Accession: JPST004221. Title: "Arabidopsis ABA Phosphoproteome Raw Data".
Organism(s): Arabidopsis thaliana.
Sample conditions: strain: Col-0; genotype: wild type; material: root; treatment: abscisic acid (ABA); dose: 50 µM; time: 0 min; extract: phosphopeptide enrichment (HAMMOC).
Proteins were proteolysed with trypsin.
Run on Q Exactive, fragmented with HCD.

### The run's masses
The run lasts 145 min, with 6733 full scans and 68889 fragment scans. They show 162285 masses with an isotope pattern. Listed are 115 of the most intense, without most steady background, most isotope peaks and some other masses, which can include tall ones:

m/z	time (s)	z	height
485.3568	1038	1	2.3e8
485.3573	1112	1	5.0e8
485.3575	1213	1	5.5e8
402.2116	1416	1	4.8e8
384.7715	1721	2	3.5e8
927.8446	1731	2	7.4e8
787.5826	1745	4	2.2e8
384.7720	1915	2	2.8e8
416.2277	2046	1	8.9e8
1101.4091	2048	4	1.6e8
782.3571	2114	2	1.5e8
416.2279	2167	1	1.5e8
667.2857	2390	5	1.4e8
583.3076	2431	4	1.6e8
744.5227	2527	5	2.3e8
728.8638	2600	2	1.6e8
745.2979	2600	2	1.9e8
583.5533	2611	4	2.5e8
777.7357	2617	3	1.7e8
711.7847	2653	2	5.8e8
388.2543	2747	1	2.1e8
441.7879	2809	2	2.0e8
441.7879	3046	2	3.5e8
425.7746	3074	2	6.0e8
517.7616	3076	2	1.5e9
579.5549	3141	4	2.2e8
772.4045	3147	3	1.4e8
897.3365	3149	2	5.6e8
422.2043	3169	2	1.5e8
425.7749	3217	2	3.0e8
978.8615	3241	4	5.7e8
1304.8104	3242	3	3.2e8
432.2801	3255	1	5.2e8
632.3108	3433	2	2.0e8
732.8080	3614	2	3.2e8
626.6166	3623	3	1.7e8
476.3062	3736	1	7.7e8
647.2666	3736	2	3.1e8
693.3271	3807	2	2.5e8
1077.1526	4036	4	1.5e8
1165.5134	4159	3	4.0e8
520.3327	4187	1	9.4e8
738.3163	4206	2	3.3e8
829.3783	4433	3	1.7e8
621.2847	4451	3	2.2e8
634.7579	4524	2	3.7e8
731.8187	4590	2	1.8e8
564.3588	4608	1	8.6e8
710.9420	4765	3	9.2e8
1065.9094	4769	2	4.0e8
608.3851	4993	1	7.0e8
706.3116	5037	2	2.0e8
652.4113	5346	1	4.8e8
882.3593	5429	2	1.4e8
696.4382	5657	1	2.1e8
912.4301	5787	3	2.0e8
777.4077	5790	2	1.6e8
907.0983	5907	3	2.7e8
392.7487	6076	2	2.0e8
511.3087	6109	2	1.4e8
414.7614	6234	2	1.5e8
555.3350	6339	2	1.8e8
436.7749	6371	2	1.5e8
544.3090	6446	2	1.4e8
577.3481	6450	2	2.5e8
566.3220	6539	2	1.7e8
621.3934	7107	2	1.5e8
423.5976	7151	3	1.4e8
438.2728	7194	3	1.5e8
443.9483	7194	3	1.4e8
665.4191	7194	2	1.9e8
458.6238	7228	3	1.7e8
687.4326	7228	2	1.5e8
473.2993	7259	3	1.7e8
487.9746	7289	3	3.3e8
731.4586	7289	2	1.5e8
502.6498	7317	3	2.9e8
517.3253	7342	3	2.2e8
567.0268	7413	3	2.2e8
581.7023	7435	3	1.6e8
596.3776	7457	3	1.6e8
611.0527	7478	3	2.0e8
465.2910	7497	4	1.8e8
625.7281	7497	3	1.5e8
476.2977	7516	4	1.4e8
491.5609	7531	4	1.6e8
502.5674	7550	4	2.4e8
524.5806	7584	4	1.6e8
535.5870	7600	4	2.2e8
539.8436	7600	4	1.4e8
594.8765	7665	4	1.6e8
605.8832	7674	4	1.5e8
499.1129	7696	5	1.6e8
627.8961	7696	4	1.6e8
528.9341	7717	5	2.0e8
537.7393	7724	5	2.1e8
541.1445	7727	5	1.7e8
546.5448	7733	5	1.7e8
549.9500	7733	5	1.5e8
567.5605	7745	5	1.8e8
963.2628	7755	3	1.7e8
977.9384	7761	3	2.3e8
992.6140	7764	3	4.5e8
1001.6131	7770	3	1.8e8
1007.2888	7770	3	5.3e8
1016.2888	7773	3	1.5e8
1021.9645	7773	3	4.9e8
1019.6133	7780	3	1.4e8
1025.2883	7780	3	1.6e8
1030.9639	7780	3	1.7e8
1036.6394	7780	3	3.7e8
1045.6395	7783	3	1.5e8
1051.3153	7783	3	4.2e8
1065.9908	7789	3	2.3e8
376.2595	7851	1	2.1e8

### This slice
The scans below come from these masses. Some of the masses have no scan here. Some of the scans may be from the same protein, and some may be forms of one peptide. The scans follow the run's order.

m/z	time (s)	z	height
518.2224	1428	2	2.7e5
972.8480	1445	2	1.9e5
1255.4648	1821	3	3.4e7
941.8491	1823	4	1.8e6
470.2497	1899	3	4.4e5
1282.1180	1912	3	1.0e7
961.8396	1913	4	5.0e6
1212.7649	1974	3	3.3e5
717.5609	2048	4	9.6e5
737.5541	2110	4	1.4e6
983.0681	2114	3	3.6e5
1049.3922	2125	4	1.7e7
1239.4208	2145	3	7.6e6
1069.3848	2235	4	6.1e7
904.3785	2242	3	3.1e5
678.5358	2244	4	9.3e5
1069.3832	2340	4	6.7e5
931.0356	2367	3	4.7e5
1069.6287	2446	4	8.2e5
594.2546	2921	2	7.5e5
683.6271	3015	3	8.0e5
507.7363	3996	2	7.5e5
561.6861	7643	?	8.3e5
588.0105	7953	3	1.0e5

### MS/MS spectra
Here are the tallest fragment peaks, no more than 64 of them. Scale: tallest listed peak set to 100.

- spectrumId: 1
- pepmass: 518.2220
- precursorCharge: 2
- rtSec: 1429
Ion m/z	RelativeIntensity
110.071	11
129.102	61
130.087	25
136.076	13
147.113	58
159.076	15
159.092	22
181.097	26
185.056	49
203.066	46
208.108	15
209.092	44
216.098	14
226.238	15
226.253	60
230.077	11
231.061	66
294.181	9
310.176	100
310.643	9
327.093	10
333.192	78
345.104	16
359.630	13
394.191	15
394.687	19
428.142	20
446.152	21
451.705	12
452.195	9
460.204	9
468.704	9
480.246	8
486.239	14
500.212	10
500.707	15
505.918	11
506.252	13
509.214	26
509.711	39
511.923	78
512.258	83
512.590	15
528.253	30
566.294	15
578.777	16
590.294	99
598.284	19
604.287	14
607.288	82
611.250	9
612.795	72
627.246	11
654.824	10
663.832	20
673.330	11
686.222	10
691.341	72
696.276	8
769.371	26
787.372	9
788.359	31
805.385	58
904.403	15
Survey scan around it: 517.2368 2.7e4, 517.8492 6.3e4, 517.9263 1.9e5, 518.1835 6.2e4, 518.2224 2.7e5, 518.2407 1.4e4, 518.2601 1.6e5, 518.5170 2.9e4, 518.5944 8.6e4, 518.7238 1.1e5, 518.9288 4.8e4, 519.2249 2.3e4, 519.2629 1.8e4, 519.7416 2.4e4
Leading candidate: DDNTAGEWK (almost certain)
Peaks accounted for:
- 129.102: y1-18
- 130.087: y1-17
- 147.113: y1
- 159.092: imm W
- 203.066: a2
- 216.098: int. NT
- 230.077: int. DN
- 231.061: b2
- 327.093: b3-18
- 333.192: y2
- 345.104: b3
- 394.191: y7-18^2+
- 394.687: y7-17^2+
- 428.142: b4-18
- 446.152: b4
- 451.705: y8-18^2+
- 452.195: y8-17^2+
- 509.214: prec-18^2+
- 509.711: prec-17^2+
- 590.294: y5
- 673.330: y6-18
- 686.222: b7-17
- 691.341: y6
- 787.372: y7-18
- 788.359: y7-17
- 805.385: y7

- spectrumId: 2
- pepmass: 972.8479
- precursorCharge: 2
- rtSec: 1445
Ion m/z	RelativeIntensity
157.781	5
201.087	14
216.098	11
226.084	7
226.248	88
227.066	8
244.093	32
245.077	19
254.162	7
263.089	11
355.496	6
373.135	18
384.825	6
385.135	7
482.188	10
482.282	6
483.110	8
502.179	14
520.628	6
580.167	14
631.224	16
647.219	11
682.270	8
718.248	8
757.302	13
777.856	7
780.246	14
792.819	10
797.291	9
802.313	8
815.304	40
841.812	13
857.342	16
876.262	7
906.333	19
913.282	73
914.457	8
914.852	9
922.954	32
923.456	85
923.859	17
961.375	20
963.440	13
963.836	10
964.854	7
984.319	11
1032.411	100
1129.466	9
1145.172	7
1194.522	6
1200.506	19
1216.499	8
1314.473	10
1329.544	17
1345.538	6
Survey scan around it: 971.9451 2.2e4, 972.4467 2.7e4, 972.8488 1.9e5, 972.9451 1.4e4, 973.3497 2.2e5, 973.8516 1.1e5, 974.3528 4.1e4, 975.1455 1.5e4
Leading candidate: NEEEESKDAPAES[Phospho]DAED (almost certain)
Peaks accounted for:
- 201.087: int. AE
- 216.098: a2
- 226.084: b2-18
- 227.066: b2-17
- 244.093: b2
- 245.077: y2-18
- 263.089: y2
- 373.135: b3
- 483.110: int. AES[Phospho]D
- 502.179: b4
- 580.167: int. PAES[Phospho]D
- 631.224: b5
- 647.219: y6-98
- 718.248: b6
- 757.302: b14-98^2+
- 792.819: b15-98^2+
- 802.313: y15-98^2+
- 815.304: y8-98
- 841.812: b15^2+
- 857.342: b16-98^2+
- 906.333: b16^2+
- 913.282: y8
- 923.859: prec-98^2+
- 961.375: b8
- 963.836: prec-18^2+
- 984.319: y9
- 1032.411: b9
- 1129.466: b10
- 1200.506: b11
- 1216.499: y12-98
- 1314.473: y12
- 1329.544: b12
- 1345.538: y13-98

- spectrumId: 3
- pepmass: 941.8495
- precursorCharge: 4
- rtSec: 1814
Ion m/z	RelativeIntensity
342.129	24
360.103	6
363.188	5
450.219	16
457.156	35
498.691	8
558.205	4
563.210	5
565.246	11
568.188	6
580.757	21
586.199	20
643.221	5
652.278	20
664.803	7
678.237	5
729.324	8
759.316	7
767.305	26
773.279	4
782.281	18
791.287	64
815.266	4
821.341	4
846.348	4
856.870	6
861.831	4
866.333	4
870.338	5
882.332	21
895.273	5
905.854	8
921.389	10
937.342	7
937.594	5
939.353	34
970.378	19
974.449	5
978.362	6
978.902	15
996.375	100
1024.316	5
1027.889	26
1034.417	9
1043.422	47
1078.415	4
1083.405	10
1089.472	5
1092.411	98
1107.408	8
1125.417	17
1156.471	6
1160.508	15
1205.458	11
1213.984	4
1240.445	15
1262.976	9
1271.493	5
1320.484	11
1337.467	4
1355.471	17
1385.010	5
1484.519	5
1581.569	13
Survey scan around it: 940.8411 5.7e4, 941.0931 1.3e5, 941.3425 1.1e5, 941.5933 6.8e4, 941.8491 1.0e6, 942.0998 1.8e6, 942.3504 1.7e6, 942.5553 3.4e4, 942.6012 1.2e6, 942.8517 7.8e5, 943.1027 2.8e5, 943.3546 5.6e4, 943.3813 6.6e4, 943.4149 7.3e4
Leading candidate: KNEEEESKDAPAES[Phospho]DAEDEPEDDEGGDDSDSESK (almost certain)
Peaks accounted for:
- 342.129: int. DEP
- 360.103: int. EDD
- 363.188: y3
- 450.219: y4
- 457.156: int. PEDD
- 498.691: y10^2+
- 563.210: y11^2+
- 565.246: y5
- 580.757: b10^2+
- 586.199: int. PEDDE
- 643.221: int. PEDDEG
- 652.278: y6
- 664.803: b12^2+
- 678.237: y13^2+
- 729.324: b13^2+
- 759.316: b6
- 767.305: y7
- 782.281: y15-18^2+
- 791.287: y15^2+
- 821.341: b15-98^2+
- 846.348: b7
- 856.870: b16-98^2+
- 870.338: b15^2+
- 882.332: y8
- 905.854: b16^2+
- 921.389: b17-98^2+
- 937.342: prec-18^4+
- 937.594: prec-17^4+
- 939.353: y9
- 970.378: b17^2+
- 974.449: b8
- 978.362: y10-18
- 978.902: b18-98^2+
- 996.375: y10
- 1027.889: b18^2+
- 1043.422: b19-98^2+
- 1083.405: b19-18^2+
- 1089.472: b9
- 1092.411: b19^2+
- 1107.408: y11-18
- 1125.417: y11
- 1156.471: b21-98^2+
- 1160.508: b10
- 1205.458: b21^2+
- 1213.984: b22-98^2+
- 1240.445: y12
- 1262.976: b22^2+
- 1271.493: b23-98^2+
- 1320.484: b23^2+
- 1337.467: y13-18
- 1355.471: y13
- 1385.010: b24^2+
- 1484.519: y14
- 1581.569: y15

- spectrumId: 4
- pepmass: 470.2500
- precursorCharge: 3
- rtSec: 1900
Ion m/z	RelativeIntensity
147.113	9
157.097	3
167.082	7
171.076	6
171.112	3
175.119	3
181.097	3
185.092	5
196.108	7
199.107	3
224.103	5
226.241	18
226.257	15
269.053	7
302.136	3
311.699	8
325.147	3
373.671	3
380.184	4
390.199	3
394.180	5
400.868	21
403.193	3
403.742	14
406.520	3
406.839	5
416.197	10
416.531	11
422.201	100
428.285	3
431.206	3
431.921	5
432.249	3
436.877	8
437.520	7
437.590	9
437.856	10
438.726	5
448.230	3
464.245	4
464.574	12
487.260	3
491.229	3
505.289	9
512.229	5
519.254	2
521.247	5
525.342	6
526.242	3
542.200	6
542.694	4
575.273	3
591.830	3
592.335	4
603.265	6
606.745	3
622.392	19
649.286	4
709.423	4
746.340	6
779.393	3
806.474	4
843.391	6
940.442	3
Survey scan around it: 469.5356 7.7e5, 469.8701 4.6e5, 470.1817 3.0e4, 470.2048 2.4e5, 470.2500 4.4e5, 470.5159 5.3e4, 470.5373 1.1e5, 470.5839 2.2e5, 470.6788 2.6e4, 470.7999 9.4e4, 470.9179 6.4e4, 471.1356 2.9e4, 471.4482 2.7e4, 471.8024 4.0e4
Leading candidate: KGT[Phospho]VHPSPPPAIK (almost certain)
Peaks accounted for:
- 147.113: y1
- 302.136: b5^2+
- 311.699: y6^2+
- 394.180: b7^2+
- 403.742: y8^2+
- 428.285: y4
- 437.590: prec-98^3+
- 464.245: prec-18^3+
- 464.574: prec-17^3+
- 491.229: b9^2+
- 505.289: b5-98
- 525.342: y5
- 575.273: b11^2+
- 591.830: y12-98^2+
- 592.335: y12-98^2+ 13C
- 603.265: b5
- 622.392: y6
- 709.423: y7
- 806.474: y8

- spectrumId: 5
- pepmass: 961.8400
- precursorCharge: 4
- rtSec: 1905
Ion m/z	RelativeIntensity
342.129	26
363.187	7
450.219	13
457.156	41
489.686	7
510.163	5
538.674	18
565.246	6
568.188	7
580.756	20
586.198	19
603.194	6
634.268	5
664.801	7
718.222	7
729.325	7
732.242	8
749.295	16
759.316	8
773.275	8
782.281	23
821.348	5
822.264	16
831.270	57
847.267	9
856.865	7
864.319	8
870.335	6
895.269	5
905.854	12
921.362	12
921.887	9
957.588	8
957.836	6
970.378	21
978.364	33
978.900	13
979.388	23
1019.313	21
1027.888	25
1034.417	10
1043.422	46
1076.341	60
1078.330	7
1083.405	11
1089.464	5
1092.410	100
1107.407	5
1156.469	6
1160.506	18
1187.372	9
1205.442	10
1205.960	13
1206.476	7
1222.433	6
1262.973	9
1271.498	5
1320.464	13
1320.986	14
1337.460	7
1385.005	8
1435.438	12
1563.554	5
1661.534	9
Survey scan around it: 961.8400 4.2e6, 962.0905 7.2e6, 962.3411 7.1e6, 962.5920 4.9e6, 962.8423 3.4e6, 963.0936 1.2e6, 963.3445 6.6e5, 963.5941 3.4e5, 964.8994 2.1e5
Compared with scan 3, the neutral mass is about 79.96 Da heavier. Recurring here: scan 3's b17^2+, b18^2+, b19^2+, b22^2+, b24^2+, y3, y4 and y5. Moved by the same mass, divided by the ion's charge: scan 3's y6 to 732.242, y7 to 847.267, y9 to 1019.313, y10 to 1076.341, y10^2+ to 538.674.
Leading candidate: KNEEEESKDAPAES[Phospho]DAEDEPEDDEGGDDS[Phospho]DSESK (almost certain)
Peaks accounted for:
- 342.129: int. DEP
- 363.187: y3
- 450.219: y4
- 457.156: int. PEDD
- 489.686: y10-98^2+
- 510.163: y9^2+
- 538.674: y10^2+
- 565.246: y5
- 580.756: b10^2+
- 586.198: int. PEDDE
- 603.194: y11^2+
- 634.268: y6-98
- 664.801: b12^2+
- 718.222: y13^2+
- 729.325: b13^2+
- 732.242: y6
- 749.295: y7-98
- 759.316: b6
- 782.281: y15-98^2+
- 821.348: b15-98^2+
- 822.264: y15-18^2+
- 831.270: y15^2+
- 847.267: y7
- 856.865: b16-98^2+
- 864.319: y8-98
- 870.335: b15^2+
- 905.854: b16^2+
- 957.588: prec-17^4+
- 957.836: prec-17^4+ 13C
- 970.378: b17^2+
- 978.364: y10-98
- 978.900: b18-98^2+
- 1019.313: y9
- 1027.888: b18^2+
- 1043.422: b19-98^2+
- 1076.341: y10
- 1083.405: b19-18^2+
- 1089.464: b9
- 1092.410: b19^2+
- 1107.407: y11-98
- 1156.469: b21-98^2+
- 1160.506: b10
- 1187.372: y11-18
- 1222.433: y12-98
- 1262.973: b22^2+
- 1271.498: b23-98^2+
- 1337.460: y13-98
- 1385.005: b24^2+
- 1435.438: y13
- 1563.554: y15-98
- 1661.534: y15

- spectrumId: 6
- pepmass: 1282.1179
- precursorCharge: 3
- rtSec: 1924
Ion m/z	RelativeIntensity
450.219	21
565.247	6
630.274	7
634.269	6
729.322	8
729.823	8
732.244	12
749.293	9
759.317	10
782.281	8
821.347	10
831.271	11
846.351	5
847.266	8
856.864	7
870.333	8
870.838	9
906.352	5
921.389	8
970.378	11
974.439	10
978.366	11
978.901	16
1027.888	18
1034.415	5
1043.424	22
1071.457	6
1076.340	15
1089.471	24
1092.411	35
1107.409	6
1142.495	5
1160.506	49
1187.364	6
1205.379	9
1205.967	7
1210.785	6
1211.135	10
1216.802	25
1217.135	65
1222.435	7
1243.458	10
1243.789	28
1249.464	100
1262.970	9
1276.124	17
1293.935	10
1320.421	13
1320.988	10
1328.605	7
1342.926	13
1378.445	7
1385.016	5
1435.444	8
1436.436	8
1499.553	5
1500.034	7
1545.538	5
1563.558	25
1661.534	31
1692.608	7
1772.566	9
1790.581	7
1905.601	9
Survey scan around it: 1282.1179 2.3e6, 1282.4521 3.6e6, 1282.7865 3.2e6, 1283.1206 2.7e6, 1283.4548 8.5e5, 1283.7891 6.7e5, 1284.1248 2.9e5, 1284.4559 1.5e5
The same neutral mass as scan 5, at another charge and at about the same time. Recurring here: scan 5's y4, y5, y6, y7, y10, y13, y15 and y15^2+.
Leading candidate: KNEEEESKDAPAES[Phospho]DAEDEPEDDEGGDDS[Phospho]DSESK (highly likely)
Peaks accounted for:
- 450.219: y4
- 565.247: y5
- 630.274: b5
- 634.269: y6-98
- 729.322: b13^2+
- 729.823: b13^2+ 13C
- 732.244: y6
- 749.293: y7-98
- 759.317: b6
- 782.281: y15-98^2+
- 821.347: b15-98^2+
- 831.271: y15^2+
- 846.351: b7
- 847.266: y7
- 856.864: b16-98^2+
- 870.333: b15^2+
- 870.838: b15^2+ 13C
- 921.389: b17-98^2+
- 970.378: b17^2+
- 974.439: b8
- 978.366: y10-98
- 978.901: b18-98^2+
- 1027.888: b18^2+
- 1043.424: b19-98^2+
- 1071.457: b9-18
- 1076.340: y10
- 1089.471: b9
- 1092.411: b19^2+
- 1107.409: y11-98
- 1142.495: b10-18
- 1160.506: b10
- 1187.364: y11-18
- 1205.379: y11
- 1222.435: y12-98
- 1249.464: prec-98^3+
- 1262.970: b22^2+
- 1276.124: prec-18^3+
- 1293.935: y24-98^2+
- 1320.421: y12
- 1328.605: b12
- 1342.926: y24^2+
- 1378.445: y25^2+
- 1385.016: b24^2+
- 1435.444: y13
- 1436.436: y13 13C
- 1499.553: b27^2+
- 1563.558: y15-98
- 1661.534: y15
- 1692.608: y16-98
- 1772.566: y16-18
- 1790.581: y16
- 1905.601: y17

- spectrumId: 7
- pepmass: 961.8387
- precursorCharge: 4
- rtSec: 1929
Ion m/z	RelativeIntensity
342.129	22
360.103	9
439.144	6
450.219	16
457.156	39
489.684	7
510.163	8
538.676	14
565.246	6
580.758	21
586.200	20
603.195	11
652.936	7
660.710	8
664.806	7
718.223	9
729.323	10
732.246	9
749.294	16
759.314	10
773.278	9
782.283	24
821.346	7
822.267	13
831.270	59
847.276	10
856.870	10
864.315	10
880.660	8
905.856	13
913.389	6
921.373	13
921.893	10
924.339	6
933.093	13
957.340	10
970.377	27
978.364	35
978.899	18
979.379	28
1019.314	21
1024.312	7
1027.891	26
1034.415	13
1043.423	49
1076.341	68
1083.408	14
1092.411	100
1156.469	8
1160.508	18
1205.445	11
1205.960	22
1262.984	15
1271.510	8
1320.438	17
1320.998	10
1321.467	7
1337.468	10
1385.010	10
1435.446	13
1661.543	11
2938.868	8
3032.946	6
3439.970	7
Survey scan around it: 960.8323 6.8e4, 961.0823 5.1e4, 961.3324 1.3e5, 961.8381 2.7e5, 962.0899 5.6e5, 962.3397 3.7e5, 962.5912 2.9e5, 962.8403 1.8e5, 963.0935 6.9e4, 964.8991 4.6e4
Same precursor as scan 5 and at about the same time. Recurring here: that scan's y9^2+, y10, y10^2+, y11^2+, y13, y13^2+, y15 and y15^2+.
Leading candidate: KNEEEESKDAPAES[Phospho]DAEDEPEDDEGGDDS[Phospho]DSESK (almost certain)
Peaks accounted for:
- 342.129: int. DEP
- 360.103: int. EDD
- 450.219: y4
- 457.156: int. PEDD
- 489.684: y10-98^2+
- 510.163: y9^2+
- 538.676: y10^2+
- 565.246: y5
- 580.758: b10^2+
- 586.200: int. PEDDE
- 603.195: y11^2+
- 660.710: y12^2+
- 664.806: b12^2+
- 718.223: y13^2+
- 729.323: b13^2+
- 732.246: y6
- 749.294: y7-98
- 759.314: b6
- 782.283: y15-98^2+
- 821.346: b15-98^2+
- 822.267: y15-18^2+
- 831.270: y15^2+
- 847.276: y7
- 856.870: b16-98^2+
- 864.315: y8-98
- 880.660: b23^3+
- 905.856: b16^2+
- 957.340: prec-18^4+
- 970.377: b17^2+
- 978.364: y10-98
- 978.899: b18-98^2+
- 1019.314: y9
- 1027.891: b18^2+
- 1043.423: b19-98^2+
- 1076.341: y10
- 1083.408: b19-18^2+
- 1092.411: b19^2+
- 1156.469: b21-98^2+
- 1160.508: b10
- 1262.984: b22^2+
- 1271.510: b23-98^2+
- 1337.468: y13-98
- 1385.010: b24^2+
- 1435.446: y13
- 1661.543: y15

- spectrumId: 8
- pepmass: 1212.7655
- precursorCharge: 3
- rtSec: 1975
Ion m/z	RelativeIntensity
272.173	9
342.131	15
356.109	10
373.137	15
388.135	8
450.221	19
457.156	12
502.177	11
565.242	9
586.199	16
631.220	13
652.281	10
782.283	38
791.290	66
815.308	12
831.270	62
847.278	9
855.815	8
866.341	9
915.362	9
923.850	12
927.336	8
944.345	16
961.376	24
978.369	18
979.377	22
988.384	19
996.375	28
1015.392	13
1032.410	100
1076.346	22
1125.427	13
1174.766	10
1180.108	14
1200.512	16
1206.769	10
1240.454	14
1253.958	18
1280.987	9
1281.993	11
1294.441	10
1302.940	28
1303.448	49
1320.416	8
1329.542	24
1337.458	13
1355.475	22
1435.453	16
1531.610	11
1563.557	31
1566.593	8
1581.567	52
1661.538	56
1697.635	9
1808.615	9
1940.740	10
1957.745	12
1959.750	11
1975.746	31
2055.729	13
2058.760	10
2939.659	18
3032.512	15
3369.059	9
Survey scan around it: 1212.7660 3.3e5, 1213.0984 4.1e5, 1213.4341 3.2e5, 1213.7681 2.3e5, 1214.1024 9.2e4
Compared with scan 3, this peptide measures about 128.09 Da lighter. Recurring here: that scan's y4 and y5. Shifted by that mass: that scan's b6 to 631.220 (b5 here), b9 to 961.376 (b8 here), b10 to 1032.410 (b9 here).
Leading candidate: NEEEESKDAPAESDAEDEPEDDEGGDDS[Phospho]DSESK (highly likely)
Peaks accounted for:
- 342.131: int. DEP
- 356.109: b3-17
- 373.137: b3
- 388.135: int. EEE
- 450.221: y4
- 457.156: int. PEDD
- 502.177: b4
- 565.242: y5
- 586.199: int. PEDDE
- 631.220: b5
- 782.283: y15-98^2+
- 831.270: y15^2+
- 847.278: y7
- 866.341: b16^2+
- 915.362: b17-17^2+
- 923.850: b17^2+
- 944.345: b8-17
- 961.376: b8
- 978.369: y10-98
- 979.377: b18-18^2+
- 988.384: b18^2+
- 1015.392: b9-17
- 1032.410: b9
- 1076.346: y10
- 1180.108: prec-98^3+
- 1200.512: b11
- 1206.769: prec-18^3+
- 1253.958: y24-98^2+
- 1280.987: b23^2+
- 1294.441: y24-17^2+
- 1302.940: y24^2+
- 1303.448: y24^2+ 13C
- 1320.416: y12
- 1329.542: b12
- 1337.458: y13-98
- 1435.453: y13
- 1531.610: b14
- 1563.557: y15-98
- 1661.538: y15
- 1957.745: b18-18
- 1975.746: b18

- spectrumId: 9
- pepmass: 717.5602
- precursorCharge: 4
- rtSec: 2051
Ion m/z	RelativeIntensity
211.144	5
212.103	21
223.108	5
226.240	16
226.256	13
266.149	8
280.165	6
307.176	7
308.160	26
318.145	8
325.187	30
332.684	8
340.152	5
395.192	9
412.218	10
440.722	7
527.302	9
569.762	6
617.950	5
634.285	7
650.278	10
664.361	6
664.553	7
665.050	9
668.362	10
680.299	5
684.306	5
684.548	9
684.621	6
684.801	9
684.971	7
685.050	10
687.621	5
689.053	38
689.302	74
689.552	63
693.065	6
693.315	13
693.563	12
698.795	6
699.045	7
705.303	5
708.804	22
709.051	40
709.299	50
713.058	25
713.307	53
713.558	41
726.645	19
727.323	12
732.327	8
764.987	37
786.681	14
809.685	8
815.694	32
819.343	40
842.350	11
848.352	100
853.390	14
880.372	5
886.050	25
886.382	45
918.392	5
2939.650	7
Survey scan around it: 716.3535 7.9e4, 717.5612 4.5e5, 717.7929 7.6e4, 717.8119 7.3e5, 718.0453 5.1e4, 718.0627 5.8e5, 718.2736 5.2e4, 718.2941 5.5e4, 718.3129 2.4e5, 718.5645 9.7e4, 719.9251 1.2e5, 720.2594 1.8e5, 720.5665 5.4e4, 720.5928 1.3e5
Leading candidate: NPLSYDTQGRDS[Phospho]SVEEESEHSHKR (about even); or NPLSYDT[Phospho]QGRDSSVEEESEHSHKR (less likely); or NPLSYDTQGRDSS[Phospho]VEEESEHSHKR (less likely); or NPLSY[Phospho]DTQGRDSSVEEESEHSHKR (less likely)
Peaks accounted for, taking the likeliest candidate:
- 211.144: int. PL
- 212.103: b2
- 307.176: b3-18
- 308.160: b3-17
- 325.187: b3
- 332.684: y5^2+
- 395.192: b4-17
- 412.218: b4
- 440.722: y7^2+
- 527.302: y4
- 569.762: y9^2+
- 634.285: y10^2+
- 650.278: y16^3+
- 664.361: y5
- 689.053: y23^4+
- 689.302: y23^4+ 13C
- 689.552: y23^4+ 13C2
- 693.065: prec-98^4+
- 693.315: prec-98^4+ 13C
- 693.563: prec-98^4+ 13C2
- 713.058: prec-18^4+
- 713.307: prec-17^4+
- 713.558: prec-17^4+ 13C
- 726.645: y18^3+
- 764.987: y19^3+
- 819.343: y20^3+
- 848.352: y21^3+
- 886.050: y22^3+
- 886.382: y22^3+ 13C
- 918.392: y23^3+

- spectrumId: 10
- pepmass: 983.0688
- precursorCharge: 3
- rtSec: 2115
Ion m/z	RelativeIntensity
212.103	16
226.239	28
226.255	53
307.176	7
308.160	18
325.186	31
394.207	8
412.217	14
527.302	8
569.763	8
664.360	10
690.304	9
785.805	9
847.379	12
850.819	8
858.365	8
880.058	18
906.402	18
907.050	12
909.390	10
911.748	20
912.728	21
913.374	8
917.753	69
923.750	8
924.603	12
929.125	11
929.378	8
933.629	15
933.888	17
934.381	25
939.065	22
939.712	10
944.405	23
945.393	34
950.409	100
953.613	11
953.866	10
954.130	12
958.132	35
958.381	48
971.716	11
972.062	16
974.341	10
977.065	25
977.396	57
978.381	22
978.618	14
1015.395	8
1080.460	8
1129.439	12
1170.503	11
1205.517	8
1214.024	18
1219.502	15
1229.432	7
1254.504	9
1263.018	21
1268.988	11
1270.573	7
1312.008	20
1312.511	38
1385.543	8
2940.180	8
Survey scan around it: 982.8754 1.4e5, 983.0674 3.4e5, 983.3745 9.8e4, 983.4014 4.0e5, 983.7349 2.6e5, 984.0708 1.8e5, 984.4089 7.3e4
Leading candidate: NPLSYDTQGRDS[Phospho]S[Phospho]VEEESEHSHKR (about even); or NPLSYDTQGRDS[Phospho]SVEEES[Phospho]EHSHKR (less likely); or NPLSYDTQGRDSS[Phospho]VEEES[Phospho]EHSHKR (less likely); or NPLSYDT[Phospho]QGRDSS[Phospho]VEEESEHSHKR (less likely)
Peaks accounted for, taking the likeliest candidate:
- 212.103: b2
- 307.176: b3-18
- 308.160: b3-17
- 325.186: b3
- 394.207: b4-18
- 412.217: b4
- 527.302: y4
- 569.763: y9^2+
- 664.360: y5
- 690.304: b6
- 850.819: y13^2+
- 950.409: prec-98^3+
- 977.065: prec-18^3+
- 977.396: prec-17^3+
- 1080.460: y18-98^2+
- 1129.439: y18^2+
- 1219.502: y20-98^2+
- 1263.018: y21-98^2+
- 1312.008: y21^2+
- 1312.511: y21^2+ 13C

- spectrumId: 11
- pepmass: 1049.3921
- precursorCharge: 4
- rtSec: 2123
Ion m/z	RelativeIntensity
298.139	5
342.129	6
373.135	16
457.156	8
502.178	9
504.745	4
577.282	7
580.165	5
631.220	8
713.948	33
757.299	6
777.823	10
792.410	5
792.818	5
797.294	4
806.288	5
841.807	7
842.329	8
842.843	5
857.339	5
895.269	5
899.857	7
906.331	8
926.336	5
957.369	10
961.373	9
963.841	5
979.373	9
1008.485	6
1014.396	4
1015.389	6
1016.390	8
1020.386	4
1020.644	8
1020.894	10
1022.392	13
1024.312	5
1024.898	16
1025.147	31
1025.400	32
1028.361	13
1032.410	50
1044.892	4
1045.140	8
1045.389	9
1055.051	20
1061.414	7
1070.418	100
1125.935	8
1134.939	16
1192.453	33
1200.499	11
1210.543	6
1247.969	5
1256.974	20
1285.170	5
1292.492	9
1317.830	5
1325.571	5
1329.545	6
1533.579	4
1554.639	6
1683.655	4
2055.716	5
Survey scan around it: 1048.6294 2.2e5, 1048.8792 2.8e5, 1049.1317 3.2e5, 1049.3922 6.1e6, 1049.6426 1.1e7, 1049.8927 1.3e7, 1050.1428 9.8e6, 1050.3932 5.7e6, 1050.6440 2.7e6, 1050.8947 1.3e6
Compared with scan 8, this peptide measures about 558.26 Da heavier. Recurring here: scan 8's b3, b4, b5, b8, b9, b11 and b12. Moved by the same mass: that scan's y4 to 1008.485 (y9 here).
Leading candidate: NEEEESKDAPAES[Phospho]DAEDEPEDDEGGDDSDSESKAEETK (almost certain)
Peaks accounted for:
- 298.139: int. PAE
- 342.129: int. DEP
- 373.135: b3
- 457.156: int. PEDD
- 502.178: b4
- 504.745: y9^2+
- 577.282: y5
- 580.165: int. PAES[Phospho]D
- 631.220: b5
- 713.948: y20^3+
- 757.299: b14-98^2+
- 777.823: y15^2+
- 792.410: y7
- 792.818: b15-98^2+
- 806.288: b14^2+
- 841.807: b15^2+
- 857.339: b16-98^2+
- 899.857: y17^2+
- 906.331: b16^2+
- 957.369: y18^2+
- 961.373: b8
- 963.841: b17^2+
- 979.373: b18-98^2+
- 1008.485: y9
- 1014.396: b9-18
- 1015.389: b9-17
- 1024.898: prec-98^4+
- 1025.147: prec-98^4+ 13C
- 1025.400: prec-98^4+ 13C2
- 1028.361: b18^2+
- 1032.410: b9
- 1044.892: prec-18^4+
- 1045.140: prec-17^4+
- 1045.389: prec-17^4+ 13C
- 1055.051: y29^3+
- 1061.414: y20-18^2+
- 1070.418: y20^2+
- 1125.935: y21-18^2+
- 1134.939: y21^2+
- 1192.453: y22^2+
- 1200.499: b11
- 1210.543: y11
- 1247.969: y23-18^2+
- 1256.974: y23^2+
- 1292.492: y24^2+
- 1317.830: y36^3+
- 1325.571: y12
- 1329.545: b12
- 1554.639: y15
- 2055.716: b18

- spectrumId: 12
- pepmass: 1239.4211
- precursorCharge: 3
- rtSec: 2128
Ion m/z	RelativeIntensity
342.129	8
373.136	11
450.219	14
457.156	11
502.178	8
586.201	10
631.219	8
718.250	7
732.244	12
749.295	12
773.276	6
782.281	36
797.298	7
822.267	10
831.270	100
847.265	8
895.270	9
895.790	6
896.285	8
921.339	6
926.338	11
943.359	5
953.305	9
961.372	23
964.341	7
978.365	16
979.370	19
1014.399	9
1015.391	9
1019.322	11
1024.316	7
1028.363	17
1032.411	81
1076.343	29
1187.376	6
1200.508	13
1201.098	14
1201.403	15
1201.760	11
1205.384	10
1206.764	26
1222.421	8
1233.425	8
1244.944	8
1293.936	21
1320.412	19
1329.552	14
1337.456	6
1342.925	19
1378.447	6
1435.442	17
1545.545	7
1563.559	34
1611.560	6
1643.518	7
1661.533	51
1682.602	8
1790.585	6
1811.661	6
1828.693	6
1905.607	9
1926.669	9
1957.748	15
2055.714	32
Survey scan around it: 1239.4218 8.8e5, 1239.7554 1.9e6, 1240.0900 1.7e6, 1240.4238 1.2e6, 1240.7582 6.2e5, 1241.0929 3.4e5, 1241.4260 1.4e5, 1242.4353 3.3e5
Compared with scan 8, this peptide measures about 79.97 Da heavier. The peaks in common include that scan's b12, y4, y7, y10, y12, y13, y15 and y15^2+. Shifted by that mass, divided by the ion's charge: scan 8's b14 to 1611.560, b18 to 2055.714, b18^2+ to 1028.363, y24^2+ to 1342.925.
Leading candidate: NEEEESKDAPAES[Phospho]DAEDEPEDDEGGDDS[Phospho]DSESK (more likely than not); or NEEEESKDAPAES[Phospho]DAEDEPEDDEGGDDSDS[Phospho]ESK (less likely); or NEEEESKDAPAES[Phospho]DAEDEPEDDEGGDDSDSES[Phospho]K (less likely)
Peaks accounted for, taking the likeliest candidate:
- 342.129: int. DEP
- 373.136: b3
- 450.219: y4
- 457.156: int. PEDD
- 502.178: b4
- 586.201: int. PEDDE
- 631.219: b5
- 718.250: b6
- 732.244: y6
- 749.295: y7-98
- 782.281: y15-98^2+
- 822.267: y15-18^2+
- 831.270: y15^2+
- 847.265: y7
- 895.790: y16^2+
- 896.285: y16^2+ 13C
- 921.339: y9-98
- 943.359: b8-18
- 953.305: y17^2+
- 961.372: b8
- 978.365: y10-98
- 979.370: b18-98^2+
- 1014.399: b9-18
- 1015.391: b9-17
- 1019.322: y9
- 1028.363: b18^2+
- 1032.411: b9
- 1076.343: y10
- 1187.376: y11-18
- 1200.508: b11
- 1201.403: y32^3+
- 1205.384: y11
- 1206.764: prec-98^3+
- 1222.421: y12-98
- 1233.425: prec-18^3+
- 1293.936: y24-98^2+
- 1320.412: y12
- 1329.552: b12
- 1337.456: y13-98
- 1342.925: y24^2+
- 1378.447: y25^2+
- 1435.442: y13
- 1563.559: y15-98
- 1611.560: b14
- 1643.518: y15-18
- 1661.533: y15
- 1682.602: b15
- 1790.585: y16
- 1811.661: b16
- 1828.693: b17-98
- 1905.607: y17
- 1926.669: b17
- 1957.748: b18-98
- 2055.714: b18

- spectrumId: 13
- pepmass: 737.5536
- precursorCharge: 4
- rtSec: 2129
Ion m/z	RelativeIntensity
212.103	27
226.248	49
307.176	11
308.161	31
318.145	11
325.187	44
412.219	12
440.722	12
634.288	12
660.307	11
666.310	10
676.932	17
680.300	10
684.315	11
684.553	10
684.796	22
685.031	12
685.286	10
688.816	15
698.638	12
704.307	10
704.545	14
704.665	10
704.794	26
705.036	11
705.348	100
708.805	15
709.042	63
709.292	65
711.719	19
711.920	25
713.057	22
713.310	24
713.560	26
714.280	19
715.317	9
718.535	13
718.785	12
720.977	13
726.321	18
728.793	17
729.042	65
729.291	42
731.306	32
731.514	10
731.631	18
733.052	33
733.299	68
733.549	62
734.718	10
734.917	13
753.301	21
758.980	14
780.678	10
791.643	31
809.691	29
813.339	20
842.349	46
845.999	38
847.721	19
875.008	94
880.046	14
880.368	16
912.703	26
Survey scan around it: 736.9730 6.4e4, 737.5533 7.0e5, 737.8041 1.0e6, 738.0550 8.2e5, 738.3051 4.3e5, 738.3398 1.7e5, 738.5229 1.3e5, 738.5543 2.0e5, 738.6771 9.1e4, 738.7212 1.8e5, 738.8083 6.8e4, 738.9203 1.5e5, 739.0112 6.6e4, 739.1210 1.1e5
Leading candidate: NPLSYDTQGRDS[Phospho]S[Phospho]VEEESEHSHKR (less likely); or NPLSYDT[Phospho]QGRDS[Phospho]SVEEESEHSHKR (less likely); or NPLSYDT[Phospho]QGRDSS[Phospho]VEEESEHSHKR (less likely)
Peaks accounted for, taking the likeliest candidate:
- 212.103: b2
- 307.176: b3-18
- 308.161: b3-17
- 325.187: b3
- 412.219: b4
- 440.722: y7^2+
- 634.288: y10^2+
- 676.932: y16^3+
- 709.042: y23^4+
- 709.292: y23^4+ 13C
- 713.057: prec-98^4+
- 713.310: prec-98^4+ 13C
- 713.560: prec-98^4+ 13C2
- 733.052: prec-18^4+
- 733.299: prec-17^4+
- 733.549: prec-17^4+ 13C
- 753.301: y18^3+
- 791.643: y19^3+
- 845.999: y20^3+
- 875.008: y21^3+
- 912.703: y22^3+

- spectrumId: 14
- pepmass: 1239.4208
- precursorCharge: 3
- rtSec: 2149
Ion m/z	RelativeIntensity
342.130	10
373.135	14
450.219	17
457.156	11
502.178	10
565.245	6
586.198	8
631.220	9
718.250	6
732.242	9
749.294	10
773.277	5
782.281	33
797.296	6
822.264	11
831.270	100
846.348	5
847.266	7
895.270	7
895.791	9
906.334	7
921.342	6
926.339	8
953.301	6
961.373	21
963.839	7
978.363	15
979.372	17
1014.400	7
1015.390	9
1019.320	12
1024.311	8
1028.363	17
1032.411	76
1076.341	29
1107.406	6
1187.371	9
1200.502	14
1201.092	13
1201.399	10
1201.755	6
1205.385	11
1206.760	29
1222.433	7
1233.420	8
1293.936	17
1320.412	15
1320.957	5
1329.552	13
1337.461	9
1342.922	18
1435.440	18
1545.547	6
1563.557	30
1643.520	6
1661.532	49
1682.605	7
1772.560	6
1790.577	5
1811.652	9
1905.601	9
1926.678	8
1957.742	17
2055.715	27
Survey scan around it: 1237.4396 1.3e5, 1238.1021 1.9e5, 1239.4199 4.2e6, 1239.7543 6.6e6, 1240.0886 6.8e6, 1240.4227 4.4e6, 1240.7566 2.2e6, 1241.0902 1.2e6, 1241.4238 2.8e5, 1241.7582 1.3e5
Compared with scan 8, this peptide measures about 79.97 Da heavier. Shared peaks include that scan's y4, y5, y7, y10, y12, y13, y15 and y15^2+. Moved by the same mass, divided by the ion's charge: that scan's b16^2+ to 906.334, b17^2+ to 963.839, b18 to 2055.715, b18^2+ to 1028.363, b23^2+ to 1320.957.
Leading candidate: NEEEESKDAPAES[Phospho]DAEDEPEDDEGGDDS[Phospho]DSESK (highly likely)
Peaks accounted for:
- 342.130: int. DEP
- 373.135: b3
- 450.219: y4
- 457.156: int. PEDD
- 502.178: b4
- 565.245: y5
- 586.198: int. PEDDE
- 631.220: b5
- 718.250: b6
- 732.242: y6
- 749.294: y7-98
- 782.281: y15-98^2+
- 822.264: y15-18^2+
- 831.270: y15^2+
- 846.348: b7
- 847.266: y7
- 895.791: y16^2+
- 906.334: b16^2+
- 921.342: y9-98
- 953.301: y17^2+
- 961.373: b8
- 963.839: b17^2+
- 978.363: y10-98
- 979.372: b18-98^2+
- 1014.400: b9-18
- 1015.390: b9-17
- 1019.320: y9
- 1028.363: b18^2+
- 1032.411: b9
- 1076.341: y10
- 1107.406: y11-98
- 1187.371: y11-18
- 1200.502: b11
- 1201.399: y32^3+
- 1205.385: y11
- 1206.760: prec-98^3+
- 1222.433: y12-98
- 1233.420: prec-18^3+
- 1293.936: y24-98^2+
- 1320.412: y12
- 1320.957: b23^2+
- 1329.552: b12
- 1337.461: y13-98
- 1342.922: y24^2+
- 1435.440: y13
- 1563.557: y15-98
- 1643.520: y15-18
- 1661.532: y15
- 1682.605: b15
- 1772.560: y16-18
- 1790.577: y16
- 1811.652: b16
- 1905.601: y17
- 1926.678: b17
- 1957.742: b18-98
- 2055.715: b18

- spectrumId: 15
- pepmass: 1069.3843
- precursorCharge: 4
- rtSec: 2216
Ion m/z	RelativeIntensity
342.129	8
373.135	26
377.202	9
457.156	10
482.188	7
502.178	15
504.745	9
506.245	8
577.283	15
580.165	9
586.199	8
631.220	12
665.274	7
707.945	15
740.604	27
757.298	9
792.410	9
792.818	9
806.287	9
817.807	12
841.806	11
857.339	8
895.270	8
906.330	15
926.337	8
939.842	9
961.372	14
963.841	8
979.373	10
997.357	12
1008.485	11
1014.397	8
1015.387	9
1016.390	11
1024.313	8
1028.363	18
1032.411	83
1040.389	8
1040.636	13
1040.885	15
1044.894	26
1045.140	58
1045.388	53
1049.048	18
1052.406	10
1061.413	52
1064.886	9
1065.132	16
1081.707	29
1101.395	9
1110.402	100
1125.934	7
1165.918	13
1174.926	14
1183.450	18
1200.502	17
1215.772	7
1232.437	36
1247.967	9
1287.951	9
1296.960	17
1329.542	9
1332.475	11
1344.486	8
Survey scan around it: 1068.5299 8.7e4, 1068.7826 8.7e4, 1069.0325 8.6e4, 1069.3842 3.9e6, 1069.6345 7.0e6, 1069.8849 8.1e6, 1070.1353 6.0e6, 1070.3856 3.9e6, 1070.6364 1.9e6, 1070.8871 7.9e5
Relative to scan 11, this peptide measures about 79.97 Da heavier. Recurring here: that scan's b15^2+, b16^2+, b17^2+, b18^2+, y5, y7, y9 and y9^2+. Moved by the same mass, divided by the ion's charge: that scan's y15^2+ to 817.807, y17^2+ to 939.842, y18^2+ to 997.357, y20^2+ to 1110.402, y20^3+ to 740.604.
Leading candidate: NEEEESKDAPAES[Phospho]DAEDEPEDDEGGDDS[Phospho]DSESKAEETK (highly likely)
Peaks accounted for:
- 342.129: int. DEP
- 373.135: b3
- 377.202: y3
- 457.156: int. PEDD
- 502.178: b4
- 504.745: y9^2+
- 506.245: y4
- 577.283: y5
- 580.165: int. PAES[Phospho]D
- 586.199: int. PEDDE
- 631.220: b5
- 665.274: b12^2+
- 740.604: y20^3+
- 757.298: b14-98^2+
- 792.410: y7
- 792.818: b15-98^2+
- 806.287: b14^2+
- 817.807: y15^2+
- 841.806: b15^2+
- 857.339: b16-98^2+
- 906.330: b16^2+
- 939.842: y17^2+
- 961.372: b8
- 963.841: b17^2+
- 979.373: b18-98^2+
- 997.357: y18^2+
- 1008.485: y9
- 1014.397: b9-18
- 1015.387: b9-17
- 1016.390: b9-17 13C
- 1028.363: b18^2+
- 1032.411: b9
- 1044.894: prec-98^4+
- 1045.140: prec-98^4+ 13C
- 1045.388: prec-98^4+ 13C2
- 1061.413: y20-98^2+
- 1064.886: prec-18^4+
- 1065.132: prec-17^4+
- 1081.707: y29^3+
- 1101.395: y20-18^2+
- 1110.402: y20^2+
- 1125.934: y21-98^2+
- 1165.918: y21-18^2+
- 1174.926: y21^2+
- 1183.450: y22-98^2+
- 1200.502: b11
- 1232.437: y22^2+
- 1247.967: y23-98^2+
- 1287.951: y23-18^2+
- 1296.960: y23^2+
- 1329.542: b12
- 1332.475: y24^2+
- 1344.486: y36^3+

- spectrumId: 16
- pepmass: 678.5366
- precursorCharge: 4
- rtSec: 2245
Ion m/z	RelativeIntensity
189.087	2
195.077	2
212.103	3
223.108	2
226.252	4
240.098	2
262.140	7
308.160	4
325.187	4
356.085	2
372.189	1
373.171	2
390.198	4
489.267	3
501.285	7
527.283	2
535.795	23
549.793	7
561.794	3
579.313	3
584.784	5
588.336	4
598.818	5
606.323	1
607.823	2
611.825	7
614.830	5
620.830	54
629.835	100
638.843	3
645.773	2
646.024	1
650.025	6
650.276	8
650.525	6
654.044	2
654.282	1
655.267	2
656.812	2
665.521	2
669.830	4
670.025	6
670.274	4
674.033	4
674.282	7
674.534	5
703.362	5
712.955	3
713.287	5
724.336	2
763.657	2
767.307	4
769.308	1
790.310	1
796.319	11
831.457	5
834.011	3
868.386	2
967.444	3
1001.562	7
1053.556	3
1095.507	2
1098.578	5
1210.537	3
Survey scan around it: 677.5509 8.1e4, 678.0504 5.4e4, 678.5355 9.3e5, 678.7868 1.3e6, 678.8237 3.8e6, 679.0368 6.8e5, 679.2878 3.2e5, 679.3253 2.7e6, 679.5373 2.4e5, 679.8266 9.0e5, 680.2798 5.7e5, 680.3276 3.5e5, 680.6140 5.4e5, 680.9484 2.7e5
Leading candidate: NPLSYDTQGRDSS[Phospho]VEEESEHSHK (less likely); or NPLSYDTQGRDS[Phospho]SVEEESEHSHK (less likely); or NPLS[Phospho]YDTQGRDSSVEEESEHSHK (less likely); or NPLSY[Phospho]DTQGRDSSVEEESEHSHK (less likely)
Peaks accounted for, taking the likeliest candidate:
- 195.077: b2-17
- 212.103: b2
- 308.160: b3-17
- 325.187: b3
- 650.025: y22^4+
- 650.276: y22^4+ 13C
- 650.525: y22^4+ 13C2
- 654.044: prec-98^4+
- 674.033: prec-18^4+
- 674.282: prec-17^4+
- 674.534: prec-17^4+ 13C
- 712.955: y18^3+
- 713.287: y18^3+ 13C
- 724.336: y6
- 767.307: y19^3+
- 796.319: y20^3+
- 834.011: y21^3+
- 1210.537: y10

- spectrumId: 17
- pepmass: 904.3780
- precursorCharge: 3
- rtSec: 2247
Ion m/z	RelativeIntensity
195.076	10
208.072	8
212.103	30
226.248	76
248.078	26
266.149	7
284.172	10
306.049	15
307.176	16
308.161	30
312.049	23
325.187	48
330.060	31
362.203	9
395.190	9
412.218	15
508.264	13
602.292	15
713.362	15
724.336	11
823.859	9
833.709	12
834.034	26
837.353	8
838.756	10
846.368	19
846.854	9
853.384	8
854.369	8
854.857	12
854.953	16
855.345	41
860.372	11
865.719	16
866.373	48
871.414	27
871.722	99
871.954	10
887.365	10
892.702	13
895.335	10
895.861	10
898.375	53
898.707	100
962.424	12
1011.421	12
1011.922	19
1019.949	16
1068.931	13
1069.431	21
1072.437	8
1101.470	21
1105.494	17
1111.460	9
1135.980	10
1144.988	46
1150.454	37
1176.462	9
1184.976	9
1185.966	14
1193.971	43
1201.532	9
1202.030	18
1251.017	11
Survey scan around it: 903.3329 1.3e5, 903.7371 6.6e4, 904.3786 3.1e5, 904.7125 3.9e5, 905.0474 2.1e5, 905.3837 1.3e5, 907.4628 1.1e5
Leading candidate: NPLSYDTQGRDSS[Phospho]VEEESEHSHK (about even); or NPLSYDTQGRDS[Phospho]SVEEESEHSHK (less likely); or NPLSYDT[Phospho]QGRDSSVEEESEHSHK (less likely)
Peaks accounted for, taking the likeliest candidate:
- 195.076: b2-17
- 212.103: b2
- 284.172: y2
- 307.176: b3-18
- 308.161: b3-17
- 325.187: b3
- 395.190: b4-17
- 412.218: b4
- 508.264: y4
- 724.336: y6
- 853.384: y7
- 871.722: prec-98^3+
- 898.375: prec-18^3+
- 898.707: prec-17^3+
- 962.424: y17-98^2+
- 1011.421: y17^2+
- 1011.922: y17^2+ 13C
- 1019.949: y18-98^2+
- 1068.931: y18^2+
- 1069.431: y18^2+ 13C
- 1101.470: y19-98^2+
- 1111.460: y9
- 1144.988: y20-98^2+
- 1150.454: y19^2+
- 1184.976: y20-18^2+
- 1193.971: y20^2+
- 1201.532: y21-98^2+
- 1202.030: y21-98^2+ 13C

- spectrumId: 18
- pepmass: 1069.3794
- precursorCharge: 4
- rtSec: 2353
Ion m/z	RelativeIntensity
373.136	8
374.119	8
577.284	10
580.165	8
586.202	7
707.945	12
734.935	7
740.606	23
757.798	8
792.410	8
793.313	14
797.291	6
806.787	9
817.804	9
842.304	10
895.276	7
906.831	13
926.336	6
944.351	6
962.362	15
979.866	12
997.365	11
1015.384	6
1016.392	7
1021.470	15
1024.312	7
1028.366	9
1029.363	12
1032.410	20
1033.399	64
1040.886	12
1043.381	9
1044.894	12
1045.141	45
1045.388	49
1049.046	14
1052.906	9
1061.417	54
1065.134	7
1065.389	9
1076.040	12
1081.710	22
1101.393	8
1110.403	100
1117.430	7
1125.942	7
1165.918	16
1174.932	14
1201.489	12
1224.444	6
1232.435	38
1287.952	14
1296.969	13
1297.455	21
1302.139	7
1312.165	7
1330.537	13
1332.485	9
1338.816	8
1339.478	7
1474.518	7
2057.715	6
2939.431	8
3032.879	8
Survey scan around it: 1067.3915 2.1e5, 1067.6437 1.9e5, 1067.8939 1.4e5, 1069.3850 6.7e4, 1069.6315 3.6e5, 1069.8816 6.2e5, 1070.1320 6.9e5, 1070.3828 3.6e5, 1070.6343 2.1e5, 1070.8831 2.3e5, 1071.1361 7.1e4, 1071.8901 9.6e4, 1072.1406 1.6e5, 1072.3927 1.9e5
The same precursor as scan 15, but 2 min later. A modification may sit on another residue here, which would move the fragments between the two sites. The peaks in common include that scan's y18^2+, y20^2+, y20^3+, y21^2+, y22^2+, y23^2+, y24^2+ and y29^3+.
Leading candidate: NEEEESKDAPAES[Phospho]DAEDEPEDDEGGDDSDS[Phospho]ESKAEETK (about even); or NEEEESKDAPAES[Phospho]DAEDEPEDDEGGDDS[Phospho]DSESKAEETK (less likely)
Peaks accounted for, taking the likeliest candidate:
- 373.136: b3
- 374.119: int. EDE
- 577.284: y5
- 580.165: int. PAES[Phospho]D
- 586.202: int. PEDDE
- 740.606: y20^3+
- 792.410: y7
- 797.291: b14-18^2+
- 817.804: y15^2+
- 944.351: b8-17
- 997.365: y18^2+
- 1015.384: b9-17
- 1016.392: b9-17 13C
- 1028.366: b18^2+
- 1032.410: b9
- 1044.894: prec-98^4+
- 1045.141: prec-98^4+ 13C
- 1045.388: prec-98^4+ 13C2
- 1061.417: y20-98^2+
- 1065.134: prec-17^4+
- 1065.389: prec-17^4+ 13C
- 1081.710: y29^3+
- 1101.393: y20-18^2+
- 1110.403: y20^2+
- 1125.942: y21-98^2+
- 1165.918: y21-18^2+
- 1174.932: y21^2+
- 1232.435: y22^2+
- 1287.952: y23-18^2+
- 1296.969: y23^2+
- 1332.485: y24^2+

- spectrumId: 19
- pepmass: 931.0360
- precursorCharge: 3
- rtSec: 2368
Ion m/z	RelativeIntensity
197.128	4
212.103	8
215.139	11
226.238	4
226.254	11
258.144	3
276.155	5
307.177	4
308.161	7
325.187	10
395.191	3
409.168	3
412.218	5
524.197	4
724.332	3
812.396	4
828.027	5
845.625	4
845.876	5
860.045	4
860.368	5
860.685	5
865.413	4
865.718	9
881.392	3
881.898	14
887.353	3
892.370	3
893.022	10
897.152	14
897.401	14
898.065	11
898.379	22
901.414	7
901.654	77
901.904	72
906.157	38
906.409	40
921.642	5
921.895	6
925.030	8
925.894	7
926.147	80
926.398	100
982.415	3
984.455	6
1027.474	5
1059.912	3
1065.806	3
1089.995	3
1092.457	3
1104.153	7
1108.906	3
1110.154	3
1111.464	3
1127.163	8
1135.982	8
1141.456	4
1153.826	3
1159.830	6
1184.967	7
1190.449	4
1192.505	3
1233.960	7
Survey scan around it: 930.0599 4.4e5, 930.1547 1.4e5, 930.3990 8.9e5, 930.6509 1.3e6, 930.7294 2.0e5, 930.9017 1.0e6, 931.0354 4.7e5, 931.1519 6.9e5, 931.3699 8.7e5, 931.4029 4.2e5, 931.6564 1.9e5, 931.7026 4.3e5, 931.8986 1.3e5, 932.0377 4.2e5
Leading candidate: NPLSYDTQGRDS[Phospho]S[Phospho]VEEESEHSHK (about even); or NPLSYDT[Phospho]QGRDSS[Phospho]VEEESEHSHK (less likely); or NPLSYDT[Phospho]QGRDS[Phospho]SVEEESEHSHK (less likely)
Peaks accounted for, taking the likeliest candidate:
- 212.103: b2
- 307.177: b3-18
- 308.161: b3-17
- 325.187: b3
- 395.191: b4-17
- 412.218: b4
- 724.332: y6
- 893.022: y22^3+
- 898.379: prec-98^3+
- 901.414: b8-18
- 925.030: prec-18^3+
- 982.415: y8
- 1059.912: y18-98^2+
- 1108.906: y18^2+
- 1111.464: y9
- 1141.456: y19-98^2+
- 1184.967: y20-98^2+
- 1190.449: y19^2+
- 1233.960: y20^2+

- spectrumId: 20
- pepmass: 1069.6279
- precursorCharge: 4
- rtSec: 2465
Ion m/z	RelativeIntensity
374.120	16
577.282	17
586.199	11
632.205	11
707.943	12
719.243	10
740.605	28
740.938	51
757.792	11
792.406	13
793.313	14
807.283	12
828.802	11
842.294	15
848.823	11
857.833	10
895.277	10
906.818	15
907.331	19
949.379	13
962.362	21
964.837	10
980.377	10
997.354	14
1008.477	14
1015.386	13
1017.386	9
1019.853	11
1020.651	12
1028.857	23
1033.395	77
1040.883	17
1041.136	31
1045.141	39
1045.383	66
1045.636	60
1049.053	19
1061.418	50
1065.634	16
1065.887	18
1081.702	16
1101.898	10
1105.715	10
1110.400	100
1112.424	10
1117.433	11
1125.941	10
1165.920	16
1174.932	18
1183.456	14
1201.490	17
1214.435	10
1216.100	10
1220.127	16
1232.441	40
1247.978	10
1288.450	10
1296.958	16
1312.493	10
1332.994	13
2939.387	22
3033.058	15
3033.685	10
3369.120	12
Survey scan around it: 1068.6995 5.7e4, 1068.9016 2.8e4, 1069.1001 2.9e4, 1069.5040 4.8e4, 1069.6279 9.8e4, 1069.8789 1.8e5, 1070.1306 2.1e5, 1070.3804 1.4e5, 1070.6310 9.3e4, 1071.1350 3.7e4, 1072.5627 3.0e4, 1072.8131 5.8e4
Relative to scan 15, the neutral mass is about 0.97 Da heavier. Recurring here: that scan's y7, y9, y18^2+, y20^2+, y20^3+, y21^2+, y22^2+ and y23^2+. Shifted by that mass, divided by the ion's charge: scan 15's b5 to 632.205, b15^2+ to 842.294, b16^2+ to 906.818, b18^2+ to 1028.857.
Leading candidate: N[Deamidated]EEEES[Phospho]KDAPAESDAEDEPEDDEGGDDS[Phospho]DSESKAEETK (highly likely)
Peaks accounted for:
- 374.120: b3
- 577.282: y5
- 586.199: int. PEDDE
- 632.205: b5
- 740.605: y20^3+
- 740.938: y20^3+ 13C
- 757.792: b14-98^2+
- 792.406: y7
- 793.313: b15-98^2+
- 842.294: b15^2+
- 857.833: b16-98^2+
- 906.818: b16^2+
- 997.354: y18^2+
- 1008.477: y9
- 1015.386: b9-98
- 1019.853: b18-18^2+
- 1028.857: b18^2+
- 1045.141: prec-98^4+
- 1045.383: prec-98^4+ 13C
- 1045.636: prec-98^4+ 13C2
- 1061.418: y20-98^2+
- 1101.898: y20-17^2+
- 1110.400: y20^2+
- 1112.424: b10-98
- 1125.941: y21-98^2+
- 1165.920: y21-18^2+
- 1174.932: y21^2+
- 1183.456: b11-98
- 1232.441: y22^2+
- 1247.978: y23-98^2+
- 1288.450: y23-17^2+
- 1296.958: y23^2+

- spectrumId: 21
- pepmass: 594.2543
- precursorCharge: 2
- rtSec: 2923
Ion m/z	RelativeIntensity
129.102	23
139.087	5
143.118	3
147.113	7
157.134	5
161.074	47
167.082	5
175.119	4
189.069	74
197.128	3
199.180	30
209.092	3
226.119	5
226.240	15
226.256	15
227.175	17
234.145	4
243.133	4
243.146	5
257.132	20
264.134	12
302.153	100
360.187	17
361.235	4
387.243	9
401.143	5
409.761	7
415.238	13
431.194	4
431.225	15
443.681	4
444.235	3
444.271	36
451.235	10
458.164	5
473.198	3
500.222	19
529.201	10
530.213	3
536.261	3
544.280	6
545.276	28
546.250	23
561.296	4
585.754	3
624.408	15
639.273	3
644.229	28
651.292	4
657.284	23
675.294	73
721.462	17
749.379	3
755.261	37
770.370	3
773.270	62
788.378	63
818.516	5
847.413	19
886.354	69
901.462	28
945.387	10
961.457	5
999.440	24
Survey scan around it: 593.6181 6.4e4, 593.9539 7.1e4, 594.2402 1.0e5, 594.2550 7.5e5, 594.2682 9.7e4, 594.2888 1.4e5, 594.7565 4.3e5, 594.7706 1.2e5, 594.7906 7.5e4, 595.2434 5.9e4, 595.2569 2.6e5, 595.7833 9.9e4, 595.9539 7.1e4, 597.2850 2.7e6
Leading candidate: GMLIEDAGS[Phospho]SK (more likely than not); or GMLIEDAGSS[Phospho]K (less likely)
Peaks accounted for, taking the likeliest candidate:
- 129.102: y1-18
- 147.113: y1
- 161.074: a2
- 189.069: b2
- 199.180: int. LI-28
- 227.175: int. LI
- 234.145: y2
- 243.133: int. IE
- 302.153: b3
- 360.187: y4-98
- 387.243: a4
- 401.143: y3
- 415.238: b4
- 431.225: y5-98
- 443.681: y8^2+
- 451.235: y9-98^2+
- 458.164: y4
- 500.222: y9^2+
- 529.201: y5
- 544.280: b5
- 546.250: y6-98
- 644.229: y6
- 675.294: y7-98
- 755.261: y7-18
- 773.270: y7
- 788.378: y8-98
- 886.354: y8
- 901.462: y9-98
- 999.440: y9

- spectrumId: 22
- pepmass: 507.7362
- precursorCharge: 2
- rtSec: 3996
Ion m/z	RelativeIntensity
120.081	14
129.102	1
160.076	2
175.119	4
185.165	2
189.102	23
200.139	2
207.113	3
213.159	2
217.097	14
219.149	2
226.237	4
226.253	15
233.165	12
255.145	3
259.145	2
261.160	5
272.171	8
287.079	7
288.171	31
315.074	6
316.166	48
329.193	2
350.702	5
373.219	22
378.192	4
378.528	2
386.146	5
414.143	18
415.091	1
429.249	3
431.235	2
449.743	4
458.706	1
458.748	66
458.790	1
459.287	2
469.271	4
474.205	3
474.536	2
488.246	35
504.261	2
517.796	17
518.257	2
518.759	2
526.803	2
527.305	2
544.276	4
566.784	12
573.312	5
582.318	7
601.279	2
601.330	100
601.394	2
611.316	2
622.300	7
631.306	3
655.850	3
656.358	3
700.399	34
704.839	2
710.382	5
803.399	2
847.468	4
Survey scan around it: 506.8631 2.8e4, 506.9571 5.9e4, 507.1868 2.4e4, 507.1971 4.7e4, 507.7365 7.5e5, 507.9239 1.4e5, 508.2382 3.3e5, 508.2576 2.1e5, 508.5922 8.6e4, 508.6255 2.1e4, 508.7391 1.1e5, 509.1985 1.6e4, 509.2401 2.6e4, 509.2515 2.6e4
Leading candidate: S[Phospho]FVLDTPR (almost certain)
Peaks accounted for:
- 120.081: imm F
- 175.119: y1
- 185.165: int. VL-28
- 213.159: int. VL
- 217.097: b2-98
- 255.145: y2-17
- 272.171: y2
- 287.079: a2
- 315.074: b2
- 316.166: b3-98
- 350.702: y6^2+
- 373.219: y3
- 386.146: a3
- 414.143: b3
- 429.249: b4-98
- 458.748: prec-98^2+
- 488.246: y4
- 544.276: b5-98
- 601.330: y5
- 700.399: y6
- 847.468: y7

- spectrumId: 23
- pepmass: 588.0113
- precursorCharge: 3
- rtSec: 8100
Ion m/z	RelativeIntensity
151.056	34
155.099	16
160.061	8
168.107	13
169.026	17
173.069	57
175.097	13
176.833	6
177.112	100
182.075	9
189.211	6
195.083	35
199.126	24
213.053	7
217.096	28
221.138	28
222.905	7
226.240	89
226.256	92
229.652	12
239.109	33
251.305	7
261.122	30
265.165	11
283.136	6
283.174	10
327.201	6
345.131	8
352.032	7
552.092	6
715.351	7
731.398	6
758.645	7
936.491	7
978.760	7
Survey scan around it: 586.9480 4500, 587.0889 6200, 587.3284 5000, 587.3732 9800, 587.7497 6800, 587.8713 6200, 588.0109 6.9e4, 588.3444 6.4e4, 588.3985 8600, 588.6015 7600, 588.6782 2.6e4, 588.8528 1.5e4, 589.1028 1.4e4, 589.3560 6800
Leading candidate: not identified

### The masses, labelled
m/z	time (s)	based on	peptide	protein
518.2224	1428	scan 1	DDNTAGEWK	CRT2 (or a close relative)
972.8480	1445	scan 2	NEEEESKDAPAES[Phospho]DAED	CRT2
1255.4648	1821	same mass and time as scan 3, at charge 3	KNEEEESKDAPAES[Phospho]DAEDEPEDDEGGDDSDSESK	CRT2
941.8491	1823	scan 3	KNEEEESKDAPAES[Phospho]DAEDEPEDDEGGDDSDSESK	CRT2
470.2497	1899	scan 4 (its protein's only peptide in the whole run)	KGT[Phospho]VHPSPPPAIK	Uncharacterized protein (A0A654EKC4) (rests on one peptide)
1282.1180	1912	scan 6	KNEEEESKDAPAES[Phospho]DAEDEPEDDEGGDDS[Phospho]DSESK	CRT2
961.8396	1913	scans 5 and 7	KNEEEESKDAPAES[Phospho]DAEDEPEDDEGGDDS[Phospho]DSESK	CRT2
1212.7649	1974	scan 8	NEEEESKDAPAESDAEDEPEDDEGGDDS[Phospho]DSESK	CRT2
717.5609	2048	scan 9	NPLSYDTQGRDS[Phospho]SVEEESEHSHKR (site uncertain)	BIM2
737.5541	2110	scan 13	NPLSYDTQGRDS[Phospho]S[Phospho]VEEESEHSHKR (only a guess)	BIM2, if the peptide is right
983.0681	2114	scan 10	NPLSYDTQGRDS[Phospho]S[Phospho]VEEESEHSHKR (site uncertain)	BIM2
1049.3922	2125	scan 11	NEEEESKDAPAES[Phospho]DAEDEPEDDEGGDDSDSESKAEETK	CRT2
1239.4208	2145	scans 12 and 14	NEEEESKDAPAES[Phospho]DAEDEPEDDEGGDDS[Phospho]DSESK	CRT2
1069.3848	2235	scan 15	NEEEESKDAPAES[Phospho]DAEDEPEDDEGGDDS[Phospho]DSESKAEETK	CRT2
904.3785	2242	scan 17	NPLSYDTQGRDSS[Phospho]VEEESEHSHK (site uncertain)	BIM2
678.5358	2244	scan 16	NPLSYDTQGRDSS[Phospho]VEEESEHSHK (only a guess)	BIM2, if the peptide is right
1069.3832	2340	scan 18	NEEEESKDAPAES[Phospho]DAEDEPEDDEGGDDSDS[Phospho]ESKAEETK (site uncertain)	CRT2
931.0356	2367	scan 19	NPLSYDTQGRDS[Phospho]S[Phospho]VEEESEHSHK (site uncertain)	BIM2
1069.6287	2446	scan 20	N[Deamidated]EEEES[Phospho]KDAPAESDAEDEPEDDEGGDDS[Phospho]DSESKAEETK	CRT2
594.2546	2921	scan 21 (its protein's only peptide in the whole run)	GMLIEDAGS[Phospho]SK (site uncertain)	NLP7 (rests on one peptide)
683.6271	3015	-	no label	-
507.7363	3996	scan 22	S[Phospho]FVLDTPR	LECRKS2
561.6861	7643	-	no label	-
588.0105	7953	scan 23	no label	-

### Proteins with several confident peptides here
- Scans 1, 2, 3, 5, 6, 7, 8, 11, 12, 14, 15, 18 and 20: 5 peptides of Calreticulin-2 (CRT2, Q38858). These scans cover residues 46-54 and 368-406 of its 424 residues. 1 of the peptides could also come from a close relative.
- Scans 9, 10, 17 and 19: 2 peptides of Transcription factor BIM2 (BIM2, Q9CAA4). These scans cover residues 284-307 of its 311 residues. Scans 13 and 16 may belong here too.